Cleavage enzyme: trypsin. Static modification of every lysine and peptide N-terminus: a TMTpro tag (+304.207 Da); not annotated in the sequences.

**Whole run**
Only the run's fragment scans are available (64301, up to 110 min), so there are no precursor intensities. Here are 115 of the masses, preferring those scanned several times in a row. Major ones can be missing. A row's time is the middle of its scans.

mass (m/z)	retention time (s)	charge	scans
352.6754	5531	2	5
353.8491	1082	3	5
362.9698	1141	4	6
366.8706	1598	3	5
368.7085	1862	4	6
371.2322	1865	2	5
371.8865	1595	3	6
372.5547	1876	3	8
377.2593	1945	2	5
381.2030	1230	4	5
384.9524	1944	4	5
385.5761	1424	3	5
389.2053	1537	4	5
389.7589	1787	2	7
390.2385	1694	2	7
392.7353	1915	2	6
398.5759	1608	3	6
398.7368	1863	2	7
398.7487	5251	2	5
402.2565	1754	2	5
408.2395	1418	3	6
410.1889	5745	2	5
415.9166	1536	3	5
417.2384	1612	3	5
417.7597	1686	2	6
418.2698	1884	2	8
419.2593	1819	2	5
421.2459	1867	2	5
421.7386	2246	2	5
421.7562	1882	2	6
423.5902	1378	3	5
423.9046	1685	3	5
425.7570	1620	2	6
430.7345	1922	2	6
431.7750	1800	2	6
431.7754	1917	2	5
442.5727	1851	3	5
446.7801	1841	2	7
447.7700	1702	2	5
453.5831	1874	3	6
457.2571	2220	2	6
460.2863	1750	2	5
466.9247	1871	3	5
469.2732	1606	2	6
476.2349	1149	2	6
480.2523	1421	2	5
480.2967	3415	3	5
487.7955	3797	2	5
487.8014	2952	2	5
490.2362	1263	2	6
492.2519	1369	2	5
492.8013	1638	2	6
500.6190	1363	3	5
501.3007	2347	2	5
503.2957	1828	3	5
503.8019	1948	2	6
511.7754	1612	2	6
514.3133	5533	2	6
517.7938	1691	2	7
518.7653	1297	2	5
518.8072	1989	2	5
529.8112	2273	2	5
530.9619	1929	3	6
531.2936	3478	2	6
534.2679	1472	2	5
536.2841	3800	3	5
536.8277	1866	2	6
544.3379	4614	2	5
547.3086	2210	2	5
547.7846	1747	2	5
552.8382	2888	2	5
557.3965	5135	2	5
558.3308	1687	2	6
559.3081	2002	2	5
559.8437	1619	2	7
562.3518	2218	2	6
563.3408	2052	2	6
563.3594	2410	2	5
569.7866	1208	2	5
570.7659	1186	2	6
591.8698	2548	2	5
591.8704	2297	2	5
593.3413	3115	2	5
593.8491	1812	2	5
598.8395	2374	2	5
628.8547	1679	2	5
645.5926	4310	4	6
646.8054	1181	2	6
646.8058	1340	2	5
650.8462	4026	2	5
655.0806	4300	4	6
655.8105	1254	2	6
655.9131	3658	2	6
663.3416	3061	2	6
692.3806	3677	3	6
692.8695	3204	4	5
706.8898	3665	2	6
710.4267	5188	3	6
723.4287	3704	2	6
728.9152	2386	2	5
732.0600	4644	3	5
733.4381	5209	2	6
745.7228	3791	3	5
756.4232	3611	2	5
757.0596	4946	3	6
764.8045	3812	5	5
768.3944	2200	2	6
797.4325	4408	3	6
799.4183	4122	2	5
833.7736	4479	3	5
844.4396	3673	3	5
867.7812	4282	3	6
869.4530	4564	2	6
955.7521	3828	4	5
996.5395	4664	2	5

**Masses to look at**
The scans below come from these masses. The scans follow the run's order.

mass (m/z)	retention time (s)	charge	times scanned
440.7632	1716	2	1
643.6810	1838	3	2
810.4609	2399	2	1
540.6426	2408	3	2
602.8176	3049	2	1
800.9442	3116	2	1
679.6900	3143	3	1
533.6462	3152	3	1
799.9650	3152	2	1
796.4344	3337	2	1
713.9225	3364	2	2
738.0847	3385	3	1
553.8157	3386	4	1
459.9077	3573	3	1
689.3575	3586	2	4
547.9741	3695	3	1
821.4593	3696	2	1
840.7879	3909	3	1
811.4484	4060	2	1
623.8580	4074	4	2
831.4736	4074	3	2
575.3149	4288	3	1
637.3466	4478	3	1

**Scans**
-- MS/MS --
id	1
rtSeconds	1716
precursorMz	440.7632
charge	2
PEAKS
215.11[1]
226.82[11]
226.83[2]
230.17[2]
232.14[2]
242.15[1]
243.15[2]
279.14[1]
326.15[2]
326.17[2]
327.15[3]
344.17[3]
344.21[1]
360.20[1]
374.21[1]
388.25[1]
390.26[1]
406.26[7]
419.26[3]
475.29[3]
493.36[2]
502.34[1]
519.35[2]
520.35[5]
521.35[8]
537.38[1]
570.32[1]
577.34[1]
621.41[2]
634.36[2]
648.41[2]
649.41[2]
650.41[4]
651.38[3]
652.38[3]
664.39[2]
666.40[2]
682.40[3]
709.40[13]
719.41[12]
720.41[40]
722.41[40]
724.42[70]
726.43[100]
Interpreted peaks: -
Possible sequences: no reliable match

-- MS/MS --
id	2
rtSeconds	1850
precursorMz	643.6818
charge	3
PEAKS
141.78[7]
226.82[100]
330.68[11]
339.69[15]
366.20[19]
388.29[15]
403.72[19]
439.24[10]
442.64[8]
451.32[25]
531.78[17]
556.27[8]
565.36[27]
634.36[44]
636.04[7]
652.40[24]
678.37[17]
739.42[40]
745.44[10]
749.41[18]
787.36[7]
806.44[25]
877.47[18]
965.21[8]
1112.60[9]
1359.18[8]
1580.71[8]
Interpreted peaks: 451.32 y_1, 565.36 y_2, 652.40 y_3, 678.37 b_4, 739.42 y_4, 749.41 b_5, 806.44 b_6, 877.47 b_7
Possible sequences:
#1 TGNTAGANAQSSNK - 0.99

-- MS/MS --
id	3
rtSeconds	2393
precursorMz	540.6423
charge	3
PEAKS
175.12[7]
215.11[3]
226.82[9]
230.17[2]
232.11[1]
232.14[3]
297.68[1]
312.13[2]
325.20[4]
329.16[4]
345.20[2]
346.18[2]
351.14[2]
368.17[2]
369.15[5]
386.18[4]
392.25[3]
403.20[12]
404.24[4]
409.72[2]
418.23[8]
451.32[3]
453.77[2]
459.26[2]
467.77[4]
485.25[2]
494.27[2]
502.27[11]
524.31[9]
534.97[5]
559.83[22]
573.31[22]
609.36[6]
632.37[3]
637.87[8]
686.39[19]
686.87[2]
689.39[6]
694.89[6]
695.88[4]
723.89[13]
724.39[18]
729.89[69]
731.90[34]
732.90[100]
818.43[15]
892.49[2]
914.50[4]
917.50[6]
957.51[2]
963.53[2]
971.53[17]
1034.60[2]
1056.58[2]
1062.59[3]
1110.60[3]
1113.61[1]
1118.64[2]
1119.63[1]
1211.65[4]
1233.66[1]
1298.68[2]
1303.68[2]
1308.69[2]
Interpreted peaks: 175.12 y_1, 215.11 y_2-NH3, 232.14 y_2, 325.20 b_3++, 329.16 y_3-NH3, 345.20 b_4-NH3++, 346.18 y_3, 386.18 y_4-NH3, 392.25 b_1, 403.20 y_4, 409.72 b_5-NH3++, 418.23 b_5++, 459.26 b_6-NH3++, 467.77 b_6++, 485.25 y_5-NH3, 502.27 y_5, 524.31 b_7++, 534.97 parent-NH3+++, 559.83 b_8++, 573.31 y_6, 609.36 b_9++, 632.37 b_3-NH3, 637.87 b_10++, 686.39 y_7, 689.39 b_4-NH3, 694.89 b_11++, 818.43 b_5-NH3, 914.50 y_9, 917.50 b_6-NH3, 971.53 y_10, 1110.60 y_11-NH3, 1118.64 b_8, 1211.65 y_12-NH3
Possible sequences:
#1 STRGEVLAVGNGR - 0.99

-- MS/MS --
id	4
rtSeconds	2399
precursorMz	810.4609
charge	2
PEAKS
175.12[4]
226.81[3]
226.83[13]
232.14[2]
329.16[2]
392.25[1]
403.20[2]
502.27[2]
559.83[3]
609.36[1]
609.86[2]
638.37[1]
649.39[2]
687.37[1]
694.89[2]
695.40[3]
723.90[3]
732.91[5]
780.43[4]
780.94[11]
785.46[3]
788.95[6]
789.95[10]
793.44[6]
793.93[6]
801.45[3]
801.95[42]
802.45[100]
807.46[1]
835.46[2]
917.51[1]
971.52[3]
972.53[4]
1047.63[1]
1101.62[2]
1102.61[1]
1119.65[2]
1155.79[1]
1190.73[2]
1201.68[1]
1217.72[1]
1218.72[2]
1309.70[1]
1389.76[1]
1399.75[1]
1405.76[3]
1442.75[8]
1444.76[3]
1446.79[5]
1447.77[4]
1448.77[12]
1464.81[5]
Same neutral mass as scan 3, at another charge and at about the same time. Shared peaks include that scan's b_8++, b_9++, b_11++, y_1, y_2, y_4, y_5 and y_10.
Interpreted peaks: 175.12 y_1, 232.14 y_2, 329.16 y_3-NH3, 392.25 b_1, 403.20 y_4, 502.27 y_5, 559.83 b_8++, 609.36 b_9++, 649.39 b_3, 694.89 b_11++, 695.40 b_11++ isotope, 785.46 y_8, 801.45 parent-H2O++, 801.95 parent-NH3++, 807.46 a_5, 835.46 b_5, 917.51 b_6-NH3, 971.52 y_10, 972.53 y_10 isotope, 1101.62 b_8-NH3, 1217.72 b_9
Possible sequences:
#1 STRGEVLAVGNGR - 0.99

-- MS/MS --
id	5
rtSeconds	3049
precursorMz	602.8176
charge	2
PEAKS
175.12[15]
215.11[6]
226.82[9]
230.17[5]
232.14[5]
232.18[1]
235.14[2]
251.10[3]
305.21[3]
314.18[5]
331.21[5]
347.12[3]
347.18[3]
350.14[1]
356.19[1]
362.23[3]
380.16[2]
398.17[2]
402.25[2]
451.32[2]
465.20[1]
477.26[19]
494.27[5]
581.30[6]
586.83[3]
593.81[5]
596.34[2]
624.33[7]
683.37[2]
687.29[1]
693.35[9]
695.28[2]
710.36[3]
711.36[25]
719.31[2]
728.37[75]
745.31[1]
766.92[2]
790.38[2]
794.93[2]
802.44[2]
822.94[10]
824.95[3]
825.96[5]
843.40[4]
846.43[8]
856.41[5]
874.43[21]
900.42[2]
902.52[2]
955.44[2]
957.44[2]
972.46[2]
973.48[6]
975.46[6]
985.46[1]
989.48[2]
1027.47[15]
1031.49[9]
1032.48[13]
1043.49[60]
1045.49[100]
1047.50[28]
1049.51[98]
Interpreted peaks: 175.12 y_1, 215.11 y_2-NH3, 232.14 y_2, 305.21 tag ion, 314.18 y_3-NH3, 331.21 y_3, 350.14 internal DFS, 362.23 b_1, 380.16 internal FSY-H2O, 398.17 internal FSY, 477.26 b_2, 494.27 y_4, 581.30 y_5, 593.81 parent-H2O++, 596.34 a_3, 624.33 b_3, 683.37 a_4, 693.35 b_4-H2O, 710.36 y_6-H2O, 711.36 b_4, 728.37 y_6, 843.40 y_7, 846.43 a_5, 856.41 b_5-H2O, 874.43 b_5, 973.48 b_6
Possible sequences:
#1 GDFSYVGR - 0.99

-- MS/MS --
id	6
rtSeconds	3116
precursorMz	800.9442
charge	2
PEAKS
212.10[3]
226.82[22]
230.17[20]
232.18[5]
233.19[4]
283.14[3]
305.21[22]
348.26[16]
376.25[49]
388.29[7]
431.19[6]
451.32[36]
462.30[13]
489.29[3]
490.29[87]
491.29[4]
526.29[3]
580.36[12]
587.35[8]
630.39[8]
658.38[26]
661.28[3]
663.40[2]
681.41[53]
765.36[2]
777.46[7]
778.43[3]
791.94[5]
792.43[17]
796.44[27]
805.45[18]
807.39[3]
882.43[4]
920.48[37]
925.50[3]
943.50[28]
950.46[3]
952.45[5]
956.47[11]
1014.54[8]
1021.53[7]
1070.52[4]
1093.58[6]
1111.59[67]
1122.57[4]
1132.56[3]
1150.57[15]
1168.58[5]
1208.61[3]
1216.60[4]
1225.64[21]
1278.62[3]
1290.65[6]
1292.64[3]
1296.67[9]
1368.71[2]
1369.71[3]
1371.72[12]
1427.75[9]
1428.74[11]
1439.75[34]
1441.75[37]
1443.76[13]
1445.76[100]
Interpreted peaks: 212.10 internal NP, 283.14 internal NPA, 305.21 tag ion, 348.26 a_1, 376.25 b_1, 431.19 internal PAFD, 451.32 y_1, 462.30 a_2, 490.29 b_2, 580.36 y_2, 587.35 b_3, 630.39 a_4, 658.38 b_4, 661.28 internal PAFDTE, 663.40 y_3-H2O, 681.41 y_3, 777.46 a_5, 791.94 parent-H2O++, 792.43 parent-NH3++, 796.44 y_4, 805.45 b_5, 920.48 b_6, 925.50 y_5-H2O, 943.50 y_5, 1014.54 y_6, 1021.53 b_7, 1093.58 y_7-H2O, 1111.59 y_7, 1122.57 a_8, 1132.56 b_8-H2O, 1150.57 b_8, 1208.61 y_8-NH3, 1225.64 y_8
Possible sequences:
#1 ANPAFDTEK - 0.99

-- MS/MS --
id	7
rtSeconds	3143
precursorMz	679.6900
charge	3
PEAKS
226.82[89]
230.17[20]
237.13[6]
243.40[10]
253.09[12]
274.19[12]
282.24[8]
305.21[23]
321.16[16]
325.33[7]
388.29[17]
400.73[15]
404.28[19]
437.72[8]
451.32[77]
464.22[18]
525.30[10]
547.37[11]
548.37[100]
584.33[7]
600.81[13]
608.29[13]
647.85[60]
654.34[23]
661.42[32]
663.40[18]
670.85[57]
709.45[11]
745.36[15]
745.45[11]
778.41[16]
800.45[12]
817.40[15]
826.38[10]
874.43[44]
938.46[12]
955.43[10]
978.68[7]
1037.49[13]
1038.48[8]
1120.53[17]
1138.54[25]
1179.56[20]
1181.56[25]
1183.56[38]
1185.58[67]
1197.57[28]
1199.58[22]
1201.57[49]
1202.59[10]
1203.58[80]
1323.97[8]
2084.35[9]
Interpreted peaks: 305.21 tag ion, 400.73 y_4++, 451.32 y_1, 525.30 b_2, 548.37 y_2, 654.34 b_3, 663.40 y_3, 745.36 b_10++, 800.45 y_4, 817.40 b_4, 874.43 b_5, 1037.49 b_6, 1120.53 b_7-H2O, 1138.54 b_7
Possible sequences:
#1 GYEYGYTVHDPK - 0.99

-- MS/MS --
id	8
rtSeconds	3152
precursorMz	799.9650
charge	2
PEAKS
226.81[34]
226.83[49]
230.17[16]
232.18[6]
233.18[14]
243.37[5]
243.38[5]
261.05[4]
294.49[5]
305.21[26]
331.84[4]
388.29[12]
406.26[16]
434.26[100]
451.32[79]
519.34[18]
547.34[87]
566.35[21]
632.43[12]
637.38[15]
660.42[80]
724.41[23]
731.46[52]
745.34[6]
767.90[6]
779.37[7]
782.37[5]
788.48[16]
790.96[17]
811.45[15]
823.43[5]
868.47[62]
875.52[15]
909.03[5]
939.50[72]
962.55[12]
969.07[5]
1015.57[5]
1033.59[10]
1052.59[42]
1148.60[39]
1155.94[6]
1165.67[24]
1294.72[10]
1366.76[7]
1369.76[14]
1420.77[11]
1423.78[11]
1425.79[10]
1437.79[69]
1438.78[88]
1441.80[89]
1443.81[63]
Interpreted peaks: 305.21 tag ion, 406.26 a_1, 434.26 b_1, 451.32 y_1, 519.34 a_2, 547.34 b_2, 566.35 y_2, 632.43 a_3, 637.38 y_3, 660.42 b_3, 724.41 y_4, 731.46 b_4, 788.48 b_5, 790.96 parent-H2O++, 811.45 y_5, 868.47 y_6, 875.52 b_6, 939.50 y_7, 962.55 b_7, 1015.57 b_8-H2O, 1033.59 b_8, 1052.59 y_8, 1148.60 b_9, 1165.67 y_9
Possible sequences:
#1 EIIAGSSADK - 0.99

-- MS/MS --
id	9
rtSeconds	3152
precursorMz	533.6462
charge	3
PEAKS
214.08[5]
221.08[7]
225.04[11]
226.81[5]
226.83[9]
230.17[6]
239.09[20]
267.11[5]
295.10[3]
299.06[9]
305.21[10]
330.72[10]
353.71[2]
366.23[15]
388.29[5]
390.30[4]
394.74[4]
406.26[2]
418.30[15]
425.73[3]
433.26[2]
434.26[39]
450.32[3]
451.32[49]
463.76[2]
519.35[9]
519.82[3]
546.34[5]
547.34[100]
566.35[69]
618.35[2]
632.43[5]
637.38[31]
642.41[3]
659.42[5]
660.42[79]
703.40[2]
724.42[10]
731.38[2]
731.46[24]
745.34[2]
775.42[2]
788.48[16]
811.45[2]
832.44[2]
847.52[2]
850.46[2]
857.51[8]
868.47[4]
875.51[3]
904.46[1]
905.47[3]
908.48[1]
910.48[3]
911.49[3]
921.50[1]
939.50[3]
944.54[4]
Same neutral mass as scan 8, in a different charge state and at about the same time. Shared peaks include that scan's b_6, y_1, y_2, y_3, y_4, y_5, y_6 and y_7.
Interpreted peaks: 305.21 tag ion, 353.71 y_4-H2O++, 406.26 a_1, 425.73 y_6-H2O++, 434.26 b_1, 451.32 y_1, 519.35 a_2, 547.34 b_2, 566.35 y_2, 632.43 a_3, 637.38 y_3, 642.41 b_3-H2O, 660.42 b_3, 724.42 y_4, 731.46 b_4, 788.48 b_5, 811.45 y_5, 847.52 a_6, 850.46 y_6-H2O, 857.51 b_6-H2O, 868.47 y_6, 875.51 b_6, 921.50 y_7-H2O, 939.50 y_7, 944.54 b_7-H2O
Possible sequences:
#1 EIIAGSSADK - 0.99

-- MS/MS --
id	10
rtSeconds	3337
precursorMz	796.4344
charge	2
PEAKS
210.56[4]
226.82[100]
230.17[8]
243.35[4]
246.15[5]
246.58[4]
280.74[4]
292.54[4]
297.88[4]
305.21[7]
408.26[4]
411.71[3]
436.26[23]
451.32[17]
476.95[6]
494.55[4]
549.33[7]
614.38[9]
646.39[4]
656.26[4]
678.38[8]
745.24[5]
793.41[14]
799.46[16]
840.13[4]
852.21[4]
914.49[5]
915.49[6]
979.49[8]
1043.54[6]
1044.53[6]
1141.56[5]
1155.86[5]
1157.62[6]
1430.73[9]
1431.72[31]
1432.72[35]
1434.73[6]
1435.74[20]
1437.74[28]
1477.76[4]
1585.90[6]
Interpreted peaks: 305.21 tag ion, 408.26 a_1, 436.26 b_1, 451.32 y_1, 549.33 b_2, 614.38 y_2, 678.38 b_3, 793.41 b_4, 799.46 y_4, 914.49 y_5, 1043.54 y_6, 1141.56 b_7
Possible sequences:
#1 MIEN[Deamidated]GQYK - 0.99

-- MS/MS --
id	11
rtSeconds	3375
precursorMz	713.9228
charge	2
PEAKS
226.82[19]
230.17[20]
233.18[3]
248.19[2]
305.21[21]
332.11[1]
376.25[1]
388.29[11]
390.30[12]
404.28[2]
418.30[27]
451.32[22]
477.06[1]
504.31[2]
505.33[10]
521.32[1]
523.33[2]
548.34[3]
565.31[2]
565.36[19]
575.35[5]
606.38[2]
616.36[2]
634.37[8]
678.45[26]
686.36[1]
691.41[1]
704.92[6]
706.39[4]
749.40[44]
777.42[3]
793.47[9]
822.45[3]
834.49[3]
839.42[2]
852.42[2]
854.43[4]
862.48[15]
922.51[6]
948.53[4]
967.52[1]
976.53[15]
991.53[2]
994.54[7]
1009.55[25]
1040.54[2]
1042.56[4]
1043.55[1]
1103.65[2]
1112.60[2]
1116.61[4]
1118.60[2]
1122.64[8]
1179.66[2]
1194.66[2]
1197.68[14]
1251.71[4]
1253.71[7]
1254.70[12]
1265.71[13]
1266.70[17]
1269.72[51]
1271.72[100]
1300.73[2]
Interpreted peaks: 305.21 tag ion, 332.11 internal SED, 390.30 a_1, 418.30 b_1, 451.32 y_1, 505.33 b_2, 548.34 y_2-NH3, 565.36 y_2, 606.38 a_3, 616.36 b_3-H2O, 634.37 b_3, 678.45 y_3, 704.92 parent-H2O++, 749.40 b_4, 793.47 y_4, 834.49 a_5, 862.48 b_5, 922.51 y_5, 948.53 a_6, 976.53 b_6, 991.53 y_6-H2O, 1009.55 y_6
Possible sequences:
#1 LSEDLNK - 0.99

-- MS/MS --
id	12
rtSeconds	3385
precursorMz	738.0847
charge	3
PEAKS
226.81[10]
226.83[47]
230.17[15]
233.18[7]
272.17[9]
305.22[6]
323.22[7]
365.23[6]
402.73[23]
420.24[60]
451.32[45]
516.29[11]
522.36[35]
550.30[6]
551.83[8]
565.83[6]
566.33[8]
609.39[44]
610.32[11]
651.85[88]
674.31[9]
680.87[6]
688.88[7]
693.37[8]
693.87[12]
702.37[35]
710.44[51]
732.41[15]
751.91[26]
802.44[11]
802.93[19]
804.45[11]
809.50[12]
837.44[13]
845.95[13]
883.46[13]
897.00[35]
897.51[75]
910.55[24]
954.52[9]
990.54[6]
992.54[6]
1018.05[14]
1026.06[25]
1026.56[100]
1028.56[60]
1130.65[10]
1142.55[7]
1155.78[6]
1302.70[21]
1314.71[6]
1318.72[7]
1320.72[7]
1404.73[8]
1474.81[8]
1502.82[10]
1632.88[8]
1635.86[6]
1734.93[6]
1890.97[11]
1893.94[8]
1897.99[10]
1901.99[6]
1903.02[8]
Interpreted peaks: 305.22 tag ion, 402.73 b_4++, 420.24 b_1, 451.32 y_1, 516.29 b_6++, 522.36 y_2, 565.83 b_7++, 566.33 b_7++ isotope, 609.39 y_3, 651.85 b_9++, 693.37 b_10-H2O++, 693.87 b_10-H2O++ isotope, 702.37 b_10++, 710.44 y_4, 732.41 parent-NH3+++, 751.91 b_11++, 802.44 b_12++, 804.45 b_4, 809.50 y_5, 837.44 b_13-NH3++, 845.95 b_13++, 897.00 y_14++, 910.55 y_6, 1130.65 b_7, 1302.70 b_9, 1474.81 a_11, 1502.82 b_11
Possible sequences:
#1 DIRDVQVGDTVTSAK - 0.99

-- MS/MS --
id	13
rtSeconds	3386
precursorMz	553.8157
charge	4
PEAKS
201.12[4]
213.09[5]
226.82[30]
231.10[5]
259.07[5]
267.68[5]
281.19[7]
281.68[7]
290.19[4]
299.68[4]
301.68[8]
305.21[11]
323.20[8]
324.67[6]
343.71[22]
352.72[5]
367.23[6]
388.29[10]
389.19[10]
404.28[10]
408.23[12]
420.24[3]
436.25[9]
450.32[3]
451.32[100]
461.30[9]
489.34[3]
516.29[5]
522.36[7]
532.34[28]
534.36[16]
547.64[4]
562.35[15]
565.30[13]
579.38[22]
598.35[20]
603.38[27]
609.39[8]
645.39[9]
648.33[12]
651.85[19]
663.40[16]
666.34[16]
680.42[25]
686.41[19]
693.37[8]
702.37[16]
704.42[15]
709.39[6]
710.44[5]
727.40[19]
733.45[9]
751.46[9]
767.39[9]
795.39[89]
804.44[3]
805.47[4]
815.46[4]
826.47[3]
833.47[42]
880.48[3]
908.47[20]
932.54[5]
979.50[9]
The same neutral mass as scan 12, in a different charge state and at about the same time. Shared peaks include that scan's b_4, b_6++, b_9++, b_10++, y_1, y_2, y_3 and y_4.
Interpreted peaks: 305.21 tag ion, 420.24 b_1, 451.32 y_1, 516.29 b_6++, 522.36 y_2, 609.39 y_3, 651.85 b_9++, 693.37 b_10-H2O++, 702.37 b_10++, 710.44 y_4, 804.44 b_4
Possible sequences:
#1 DIRDVQVGDTVTSAK - 0.99
Probably co-isolated: VGAATEVEM[Oxidation]K (3+, m/z 553.65): 461.30 b_2, 532.34 b_3, 598.35 y_2, 603.38 b_4, 704.42 b_5, 727.40 y_3, 826.47 y_4, 833.47 b_6, 932.54 b_7

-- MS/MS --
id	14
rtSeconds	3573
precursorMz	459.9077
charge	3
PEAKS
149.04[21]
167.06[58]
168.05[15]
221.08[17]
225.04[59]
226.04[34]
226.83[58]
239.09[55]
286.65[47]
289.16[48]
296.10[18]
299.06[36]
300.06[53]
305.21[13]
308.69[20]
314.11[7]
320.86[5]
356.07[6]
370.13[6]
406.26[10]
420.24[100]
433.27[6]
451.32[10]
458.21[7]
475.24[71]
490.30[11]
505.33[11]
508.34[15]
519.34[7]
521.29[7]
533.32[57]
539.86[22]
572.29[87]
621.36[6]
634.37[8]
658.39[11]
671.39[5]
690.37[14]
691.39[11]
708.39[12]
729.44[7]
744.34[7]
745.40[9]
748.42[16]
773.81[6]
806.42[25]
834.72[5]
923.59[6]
Interpreted peaks: 286.65 y_5++, 289.16 y_3, 305.21 tag ion, 420.24 b_1, 458.21 y_4-NH3, 475.24 y_4, 505.33 a_2, 533.32 b_2, 572.29 y_5, 634.37 b_3, 691.39 b_4, 744.34 y_7, 806.42 b_5
Possible sequences:
#1 DLTGDPWGGR - 0.99

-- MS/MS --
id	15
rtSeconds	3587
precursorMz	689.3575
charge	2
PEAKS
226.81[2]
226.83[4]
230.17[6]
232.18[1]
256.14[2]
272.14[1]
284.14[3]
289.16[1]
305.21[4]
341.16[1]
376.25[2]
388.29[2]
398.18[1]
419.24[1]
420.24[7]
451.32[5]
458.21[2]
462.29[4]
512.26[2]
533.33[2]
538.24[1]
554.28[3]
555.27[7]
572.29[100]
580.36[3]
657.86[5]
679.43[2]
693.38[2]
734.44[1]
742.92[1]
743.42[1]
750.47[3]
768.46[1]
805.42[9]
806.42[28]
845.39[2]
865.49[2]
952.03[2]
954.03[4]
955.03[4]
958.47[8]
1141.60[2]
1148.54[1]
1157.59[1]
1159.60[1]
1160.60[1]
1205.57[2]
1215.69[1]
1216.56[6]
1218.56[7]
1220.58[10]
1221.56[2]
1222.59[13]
Same neutral mass as scan 14, in a different charge state and at about the same time. Recurring here: scan 14's b_1, b_2, b_5, y_3 and y_5.
Interpreted peaks: 256.14 internal PW-CO, 272.14 y_3-NH3, 284.14 internal PW, 289.16 y_3, 305.21 tag ion, 341.16 internal PWG, 398.18 internal PWGG, 420.24 b_1, 458.21 y_4-NH3, 533.33 b_2, 555.27 y_5-NH3, 572.29 y_5, 806.42 b_5, 845.39 y_8, 958.47 y_9
Possible sequences:
#1 DLTGDPWGGR - 0.90
Probably co-isolated: AKDFEDAVEK (3+, m/z 688.73): 451.32 y_1, 580.36 y_2, 679.43 y_3, 750.47 y_4, 865.49 y_5, 1141.60 y_7

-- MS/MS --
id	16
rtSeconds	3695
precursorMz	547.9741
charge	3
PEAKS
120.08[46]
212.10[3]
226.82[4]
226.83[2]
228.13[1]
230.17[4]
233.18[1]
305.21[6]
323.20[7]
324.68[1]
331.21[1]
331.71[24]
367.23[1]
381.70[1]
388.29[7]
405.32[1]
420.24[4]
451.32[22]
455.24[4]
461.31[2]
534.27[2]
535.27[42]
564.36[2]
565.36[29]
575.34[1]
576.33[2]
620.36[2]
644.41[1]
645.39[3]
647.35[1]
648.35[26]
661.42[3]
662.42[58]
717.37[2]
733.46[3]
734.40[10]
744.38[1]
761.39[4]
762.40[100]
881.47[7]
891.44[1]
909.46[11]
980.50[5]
Interpreted peaks: 120.08 Imm-F, 212.10 internal PN, 228.13 internal LN, 305.21 tag ion, 323.20 y_3-NH3++, 331.71 y_3++, 367.23 y_4++, 420.24 b_1, 451.32 y_1, 535.27 b_2, 565.36 y_2, 620.36 a_3, 644.41 y_3-H2O, 645.39 y_3-NH3, 648.35 b_3, 662.42 y_3, 733.46 y_4, 734.40 a_4, 744.38 b_4-H2O, 762.40 b_4, 881.47 a_5, 909.46 b_5, 980.50 b_6
Possible sequences:
#1 DDLNFAPNK - 0.99

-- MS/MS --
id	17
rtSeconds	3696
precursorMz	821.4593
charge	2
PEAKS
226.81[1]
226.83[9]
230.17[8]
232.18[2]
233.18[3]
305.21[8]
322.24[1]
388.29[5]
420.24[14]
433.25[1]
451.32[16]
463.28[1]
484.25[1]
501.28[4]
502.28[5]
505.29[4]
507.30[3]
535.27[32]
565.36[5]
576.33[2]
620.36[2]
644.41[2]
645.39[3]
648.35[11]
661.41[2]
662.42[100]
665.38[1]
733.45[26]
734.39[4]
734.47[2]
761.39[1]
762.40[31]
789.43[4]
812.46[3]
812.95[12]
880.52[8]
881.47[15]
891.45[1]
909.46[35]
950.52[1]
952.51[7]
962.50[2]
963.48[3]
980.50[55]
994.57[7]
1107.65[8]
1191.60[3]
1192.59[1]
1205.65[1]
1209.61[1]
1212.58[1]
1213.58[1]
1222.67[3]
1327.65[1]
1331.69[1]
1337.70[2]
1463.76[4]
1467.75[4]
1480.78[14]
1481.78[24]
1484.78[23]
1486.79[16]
Same neutral mass as scan 16, in a different charge state and at about the same time. Recurring here: scan 16's b_3, b_4, b_5, b_6, y_1, y_2, y_3 and y_4.
Interpreted peaks: 305.21 tag ion, 420.24 b_1, 451.32 y_1, 535.27 b_2, 565.36 y_2, 620.36 a_3, 644.41 y_3-H2O, 645.39 y_3-NH3, 648.35 b_3, 662.42 y_3, 733.45 y_4, 762.40 b_4, 812.46 parent-H2O++, 812.95 parent-NH3++, 880.52 y_5, 881.47 a_5, 891.45 b_5-H2O, 909.46 b_5, 952.51 a_6, 962.50 b_6-H2O, 963.48 b_6-NH3, 980.50 b_6, 994.57 y_6, 1107.65 y_7, 1191.60 b_8, 1205.65 y_8-NH3, 1222.67 y_8
Possible sequences:
#1 DDLNFAPNK - 0.99

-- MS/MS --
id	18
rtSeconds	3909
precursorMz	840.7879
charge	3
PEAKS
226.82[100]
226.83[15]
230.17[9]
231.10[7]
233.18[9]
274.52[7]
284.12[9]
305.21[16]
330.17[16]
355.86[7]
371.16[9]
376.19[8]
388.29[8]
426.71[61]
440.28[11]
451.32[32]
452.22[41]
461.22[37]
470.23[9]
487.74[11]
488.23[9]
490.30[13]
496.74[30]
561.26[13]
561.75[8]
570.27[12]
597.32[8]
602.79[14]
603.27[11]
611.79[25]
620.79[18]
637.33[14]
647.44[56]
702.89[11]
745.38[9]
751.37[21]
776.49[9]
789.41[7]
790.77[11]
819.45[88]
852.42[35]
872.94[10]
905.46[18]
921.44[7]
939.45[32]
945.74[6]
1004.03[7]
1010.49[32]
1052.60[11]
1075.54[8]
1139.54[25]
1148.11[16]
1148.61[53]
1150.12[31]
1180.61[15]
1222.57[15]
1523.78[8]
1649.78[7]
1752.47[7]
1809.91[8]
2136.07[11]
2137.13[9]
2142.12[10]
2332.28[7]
Interpreted peaks: 305.21 tag ion, 440.28 a_1, 451.32 y_1, 597.32 b_2, 647.44 y_3, 776.49 y_4, 819.45 parent-CH4SO+++, 872.94 b_8++, 1052.60 y_6, 1809.91 b_9-CH4SO
Possible sequences:
#1 YEM[Oxidation]YKEFEEPVK - 0.90

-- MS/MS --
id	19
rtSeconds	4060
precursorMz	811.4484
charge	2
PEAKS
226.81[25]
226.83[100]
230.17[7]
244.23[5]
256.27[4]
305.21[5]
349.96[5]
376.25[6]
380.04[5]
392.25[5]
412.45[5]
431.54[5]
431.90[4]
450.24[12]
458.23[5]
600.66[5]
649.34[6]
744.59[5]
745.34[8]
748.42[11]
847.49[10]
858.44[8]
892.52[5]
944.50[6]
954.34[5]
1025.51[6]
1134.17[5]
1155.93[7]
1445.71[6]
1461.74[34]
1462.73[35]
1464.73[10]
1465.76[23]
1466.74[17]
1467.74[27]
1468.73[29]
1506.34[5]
Interpreted peaks: -
Possible sequences: none found

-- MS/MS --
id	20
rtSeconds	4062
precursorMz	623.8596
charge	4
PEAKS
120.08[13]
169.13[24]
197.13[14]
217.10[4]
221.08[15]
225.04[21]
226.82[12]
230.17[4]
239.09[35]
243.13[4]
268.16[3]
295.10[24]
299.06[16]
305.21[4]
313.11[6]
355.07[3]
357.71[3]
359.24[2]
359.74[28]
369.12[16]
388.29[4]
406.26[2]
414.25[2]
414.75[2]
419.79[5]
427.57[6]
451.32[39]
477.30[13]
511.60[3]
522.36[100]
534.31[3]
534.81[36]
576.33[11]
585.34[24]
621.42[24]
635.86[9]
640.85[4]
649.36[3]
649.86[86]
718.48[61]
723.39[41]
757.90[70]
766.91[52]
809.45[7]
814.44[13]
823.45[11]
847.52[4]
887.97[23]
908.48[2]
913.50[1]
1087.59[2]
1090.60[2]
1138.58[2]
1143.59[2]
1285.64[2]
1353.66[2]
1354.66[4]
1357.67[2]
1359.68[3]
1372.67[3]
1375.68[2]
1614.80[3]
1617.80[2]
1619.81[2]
Interpreted peaks: 120.08 Imm-F, 169.13 internal PV-CO, 197.13 internal PV, 243.13 internal LE, 268.16 internal PVA, 305.21 tag ion, 359.74 y_4++, 406.26 b_1, 419.79 b_2++, 451.32 y_1, 477.30 b_3++, 522.36 y_2, 534.81 b_4++, 576.33 b_5-H2O++, 585.34 b_5++, 621.42 y_3, 640.85 b_6-H2O++, 649.86 b_6++, 718.48 y_4, 723.39 b_7++, 757.90 b_8-H2O++, 766.91 b_8++, 814.44 b_9-H2O++, 823.45 b_9++, 847.52 y_5, 887.97 b_10++
Possible sequences:
#1 TKDDTEFSLEPVAK - 0.99

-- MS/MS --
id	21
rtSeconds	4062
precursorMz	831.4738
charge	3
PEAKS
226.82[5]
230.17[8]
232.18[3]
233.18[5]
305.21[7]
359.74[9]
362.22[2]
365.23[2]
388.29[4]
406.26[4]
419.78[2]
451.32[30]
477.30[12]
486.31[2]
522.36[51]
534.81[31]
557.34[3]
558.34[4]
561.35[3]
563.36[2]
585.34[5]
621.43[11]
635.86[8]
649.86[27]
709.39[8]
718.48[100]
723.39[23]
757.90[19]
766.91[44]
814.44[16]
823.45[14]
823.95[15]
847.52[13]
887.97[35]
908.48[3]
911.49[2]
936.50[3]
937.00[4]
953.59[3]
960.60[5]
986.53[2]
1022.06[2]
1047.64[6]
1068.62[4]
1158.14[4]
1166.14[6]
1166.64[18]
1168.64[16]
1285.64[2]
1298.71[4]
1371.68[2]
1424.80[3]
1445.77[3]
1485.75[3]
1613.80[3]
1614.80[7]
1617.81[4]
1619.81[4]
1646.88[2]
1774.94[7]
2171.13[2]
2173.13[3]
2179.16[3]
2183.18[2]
Same neutral mass as scan 20, in a different charge state and at about the same time. Shared peaks include that scan's b_9++, b_10++, y_1, y_2, y_3, y_4, y_4++ and y_5.
Interpreted peaks: 305.21 tag ion, 359.74 y_4++, 406.26 b_1, 419.78 b_2++, 451.32 y_1, 477.30 b_3++, 522.36 y_2, 534.81 b_4++, 585.34 b_5++, 621.43 y_3, 649.86 b_6++, 718.48 y_4, 723.39 b_7++, 757.90 b_8-H2O++, 766.91 b_8++, 814.44 b_9-H2O++, 823.45 b_9++, 823.95 b_9++ isotope, 847.52 y_5, 887.97 b_10++, 936.50 b_11++, 937.00 b_11++ isotope, 953.59 b_3, 960.60 y_6, 1047.64 y_7, 1068.62 b_4, 1298.71 b_6, 1424.80 y_10, 1445.77 b_7, 1774.94 b_10
Possible sequences:
#1 TKDDTEFSLEPVAK - 0.99

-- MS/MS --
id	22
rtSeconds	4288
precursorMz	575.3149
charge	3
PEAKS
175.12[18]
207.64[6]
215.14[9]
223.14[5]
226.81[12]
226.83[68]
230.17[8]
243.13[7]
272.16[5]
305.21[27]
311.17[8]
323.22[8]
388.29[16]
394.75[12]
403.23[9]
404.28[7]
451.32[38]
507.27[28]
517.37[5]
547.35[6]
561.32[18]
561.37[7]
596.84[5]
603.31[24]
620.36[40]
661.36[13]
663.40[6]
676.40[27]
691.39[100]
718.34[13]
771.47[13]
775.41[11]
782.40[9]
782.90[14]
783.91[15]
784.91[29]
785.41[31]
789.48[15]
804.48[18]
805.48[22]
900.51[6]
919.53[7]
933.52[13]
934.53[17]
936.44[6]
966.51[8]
Interpreted peaks: 175.12 y_1, 305.21 tag ion, 394.75 b_4++, 403.23 y_3, 404.28 b_1, 517.37 b_2, 561.32 b_7++, 596.84 b_8++, 603.31 y_5, 661.36 b_9++, 718.34 y_6, 771.47 b_4-NH3, 775.41 b_11++, 936.44 y_8
Possible sequences:
#1 VLRDFADAELDR - 0.99

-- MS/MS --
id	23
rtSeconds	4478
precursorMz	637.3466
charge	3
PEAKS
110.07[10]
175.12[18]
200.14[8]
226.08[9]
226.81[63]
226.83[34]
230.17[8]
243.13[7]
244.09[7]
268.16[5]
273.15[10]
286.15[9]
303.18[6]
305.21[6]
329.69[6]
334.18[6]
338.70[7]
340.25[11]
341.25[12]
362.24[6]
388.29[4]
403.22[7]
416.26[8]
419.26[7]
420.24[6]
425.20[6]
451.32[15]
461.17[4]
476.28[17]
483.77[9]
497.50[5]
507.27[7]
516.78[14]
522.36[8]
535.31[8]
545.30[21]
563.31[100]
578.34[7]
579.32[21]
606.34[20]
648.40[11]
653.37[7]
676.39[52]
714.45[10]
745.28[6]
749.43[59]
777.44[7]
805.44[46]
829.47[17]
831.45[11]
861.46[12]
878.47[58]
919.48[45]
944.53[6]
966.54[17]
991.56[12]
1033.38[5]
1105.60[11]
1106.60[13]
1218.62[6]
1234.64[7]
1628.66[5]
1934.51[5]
Interpreted peaks: 175.12 y_1, 226.08 internal EN-H2O, 243.13 internal LE, 244.09 internal EN, 286.15 y_2-NH3, 303.18 y_2, 305.21 tag ion, 334.18 internal LGY, 362.24 b_1, 416.26 y_3, 476.28 b_2, 535.31 a_3, 545.30 b_3-H2O, 563.31 b_3, 579.32 y_4, 648.40 a_4, 676.39 b_4, 749.43 y_6, 777.44 a_5, 805.44 b_5, 878.47 y_7, 919.48 b_6, 991.56 y_8, 1105.60 y_9, 1106.60 y_9 isotope, 1234.64 y_10
Possible sequences:
#1 GNSLENLELGYIQR - 0.98

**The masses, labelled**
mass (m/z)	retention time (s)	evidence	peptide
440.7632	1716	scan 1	unknown
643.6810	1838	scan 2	TGNTAGANAQSSNK
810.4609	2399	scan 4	STRGEVLAVGNGR
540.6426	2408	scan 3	STRGEVLAVGNGR
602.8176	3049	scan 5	GDFSYVGR
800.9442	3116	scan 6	ANPAFDTEK
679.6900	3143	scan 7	GYEYGYTVHDPK
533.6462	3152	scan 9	EIIAGSSADK
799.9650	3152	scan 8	EIIAGSSADK
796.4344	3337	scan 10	MIEN[Deamidated]GQYK
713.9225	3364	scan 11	LSEDLNK
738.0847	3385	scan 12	DIRDVQVGDTVTSAK
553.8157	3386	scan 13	DIRDVQVGDTVTSAK
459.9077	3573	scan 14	DLTGDPWGGR
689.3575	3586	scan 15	DLTGDPWGGR
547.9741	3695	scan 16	DDLNFAPNK
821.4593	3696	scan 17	DDLNFAPNK
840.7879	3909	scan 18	YEM[Oxidation]YKEFEEPVK
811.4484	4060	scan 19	unknown
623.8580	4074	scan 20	TKDDTEFSLEPVAK
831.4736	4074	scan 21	TKDDTEFSLEPVAK
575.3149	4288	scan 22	VLRDFADAELDR
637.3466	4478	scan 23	GNSLENLELGYIQR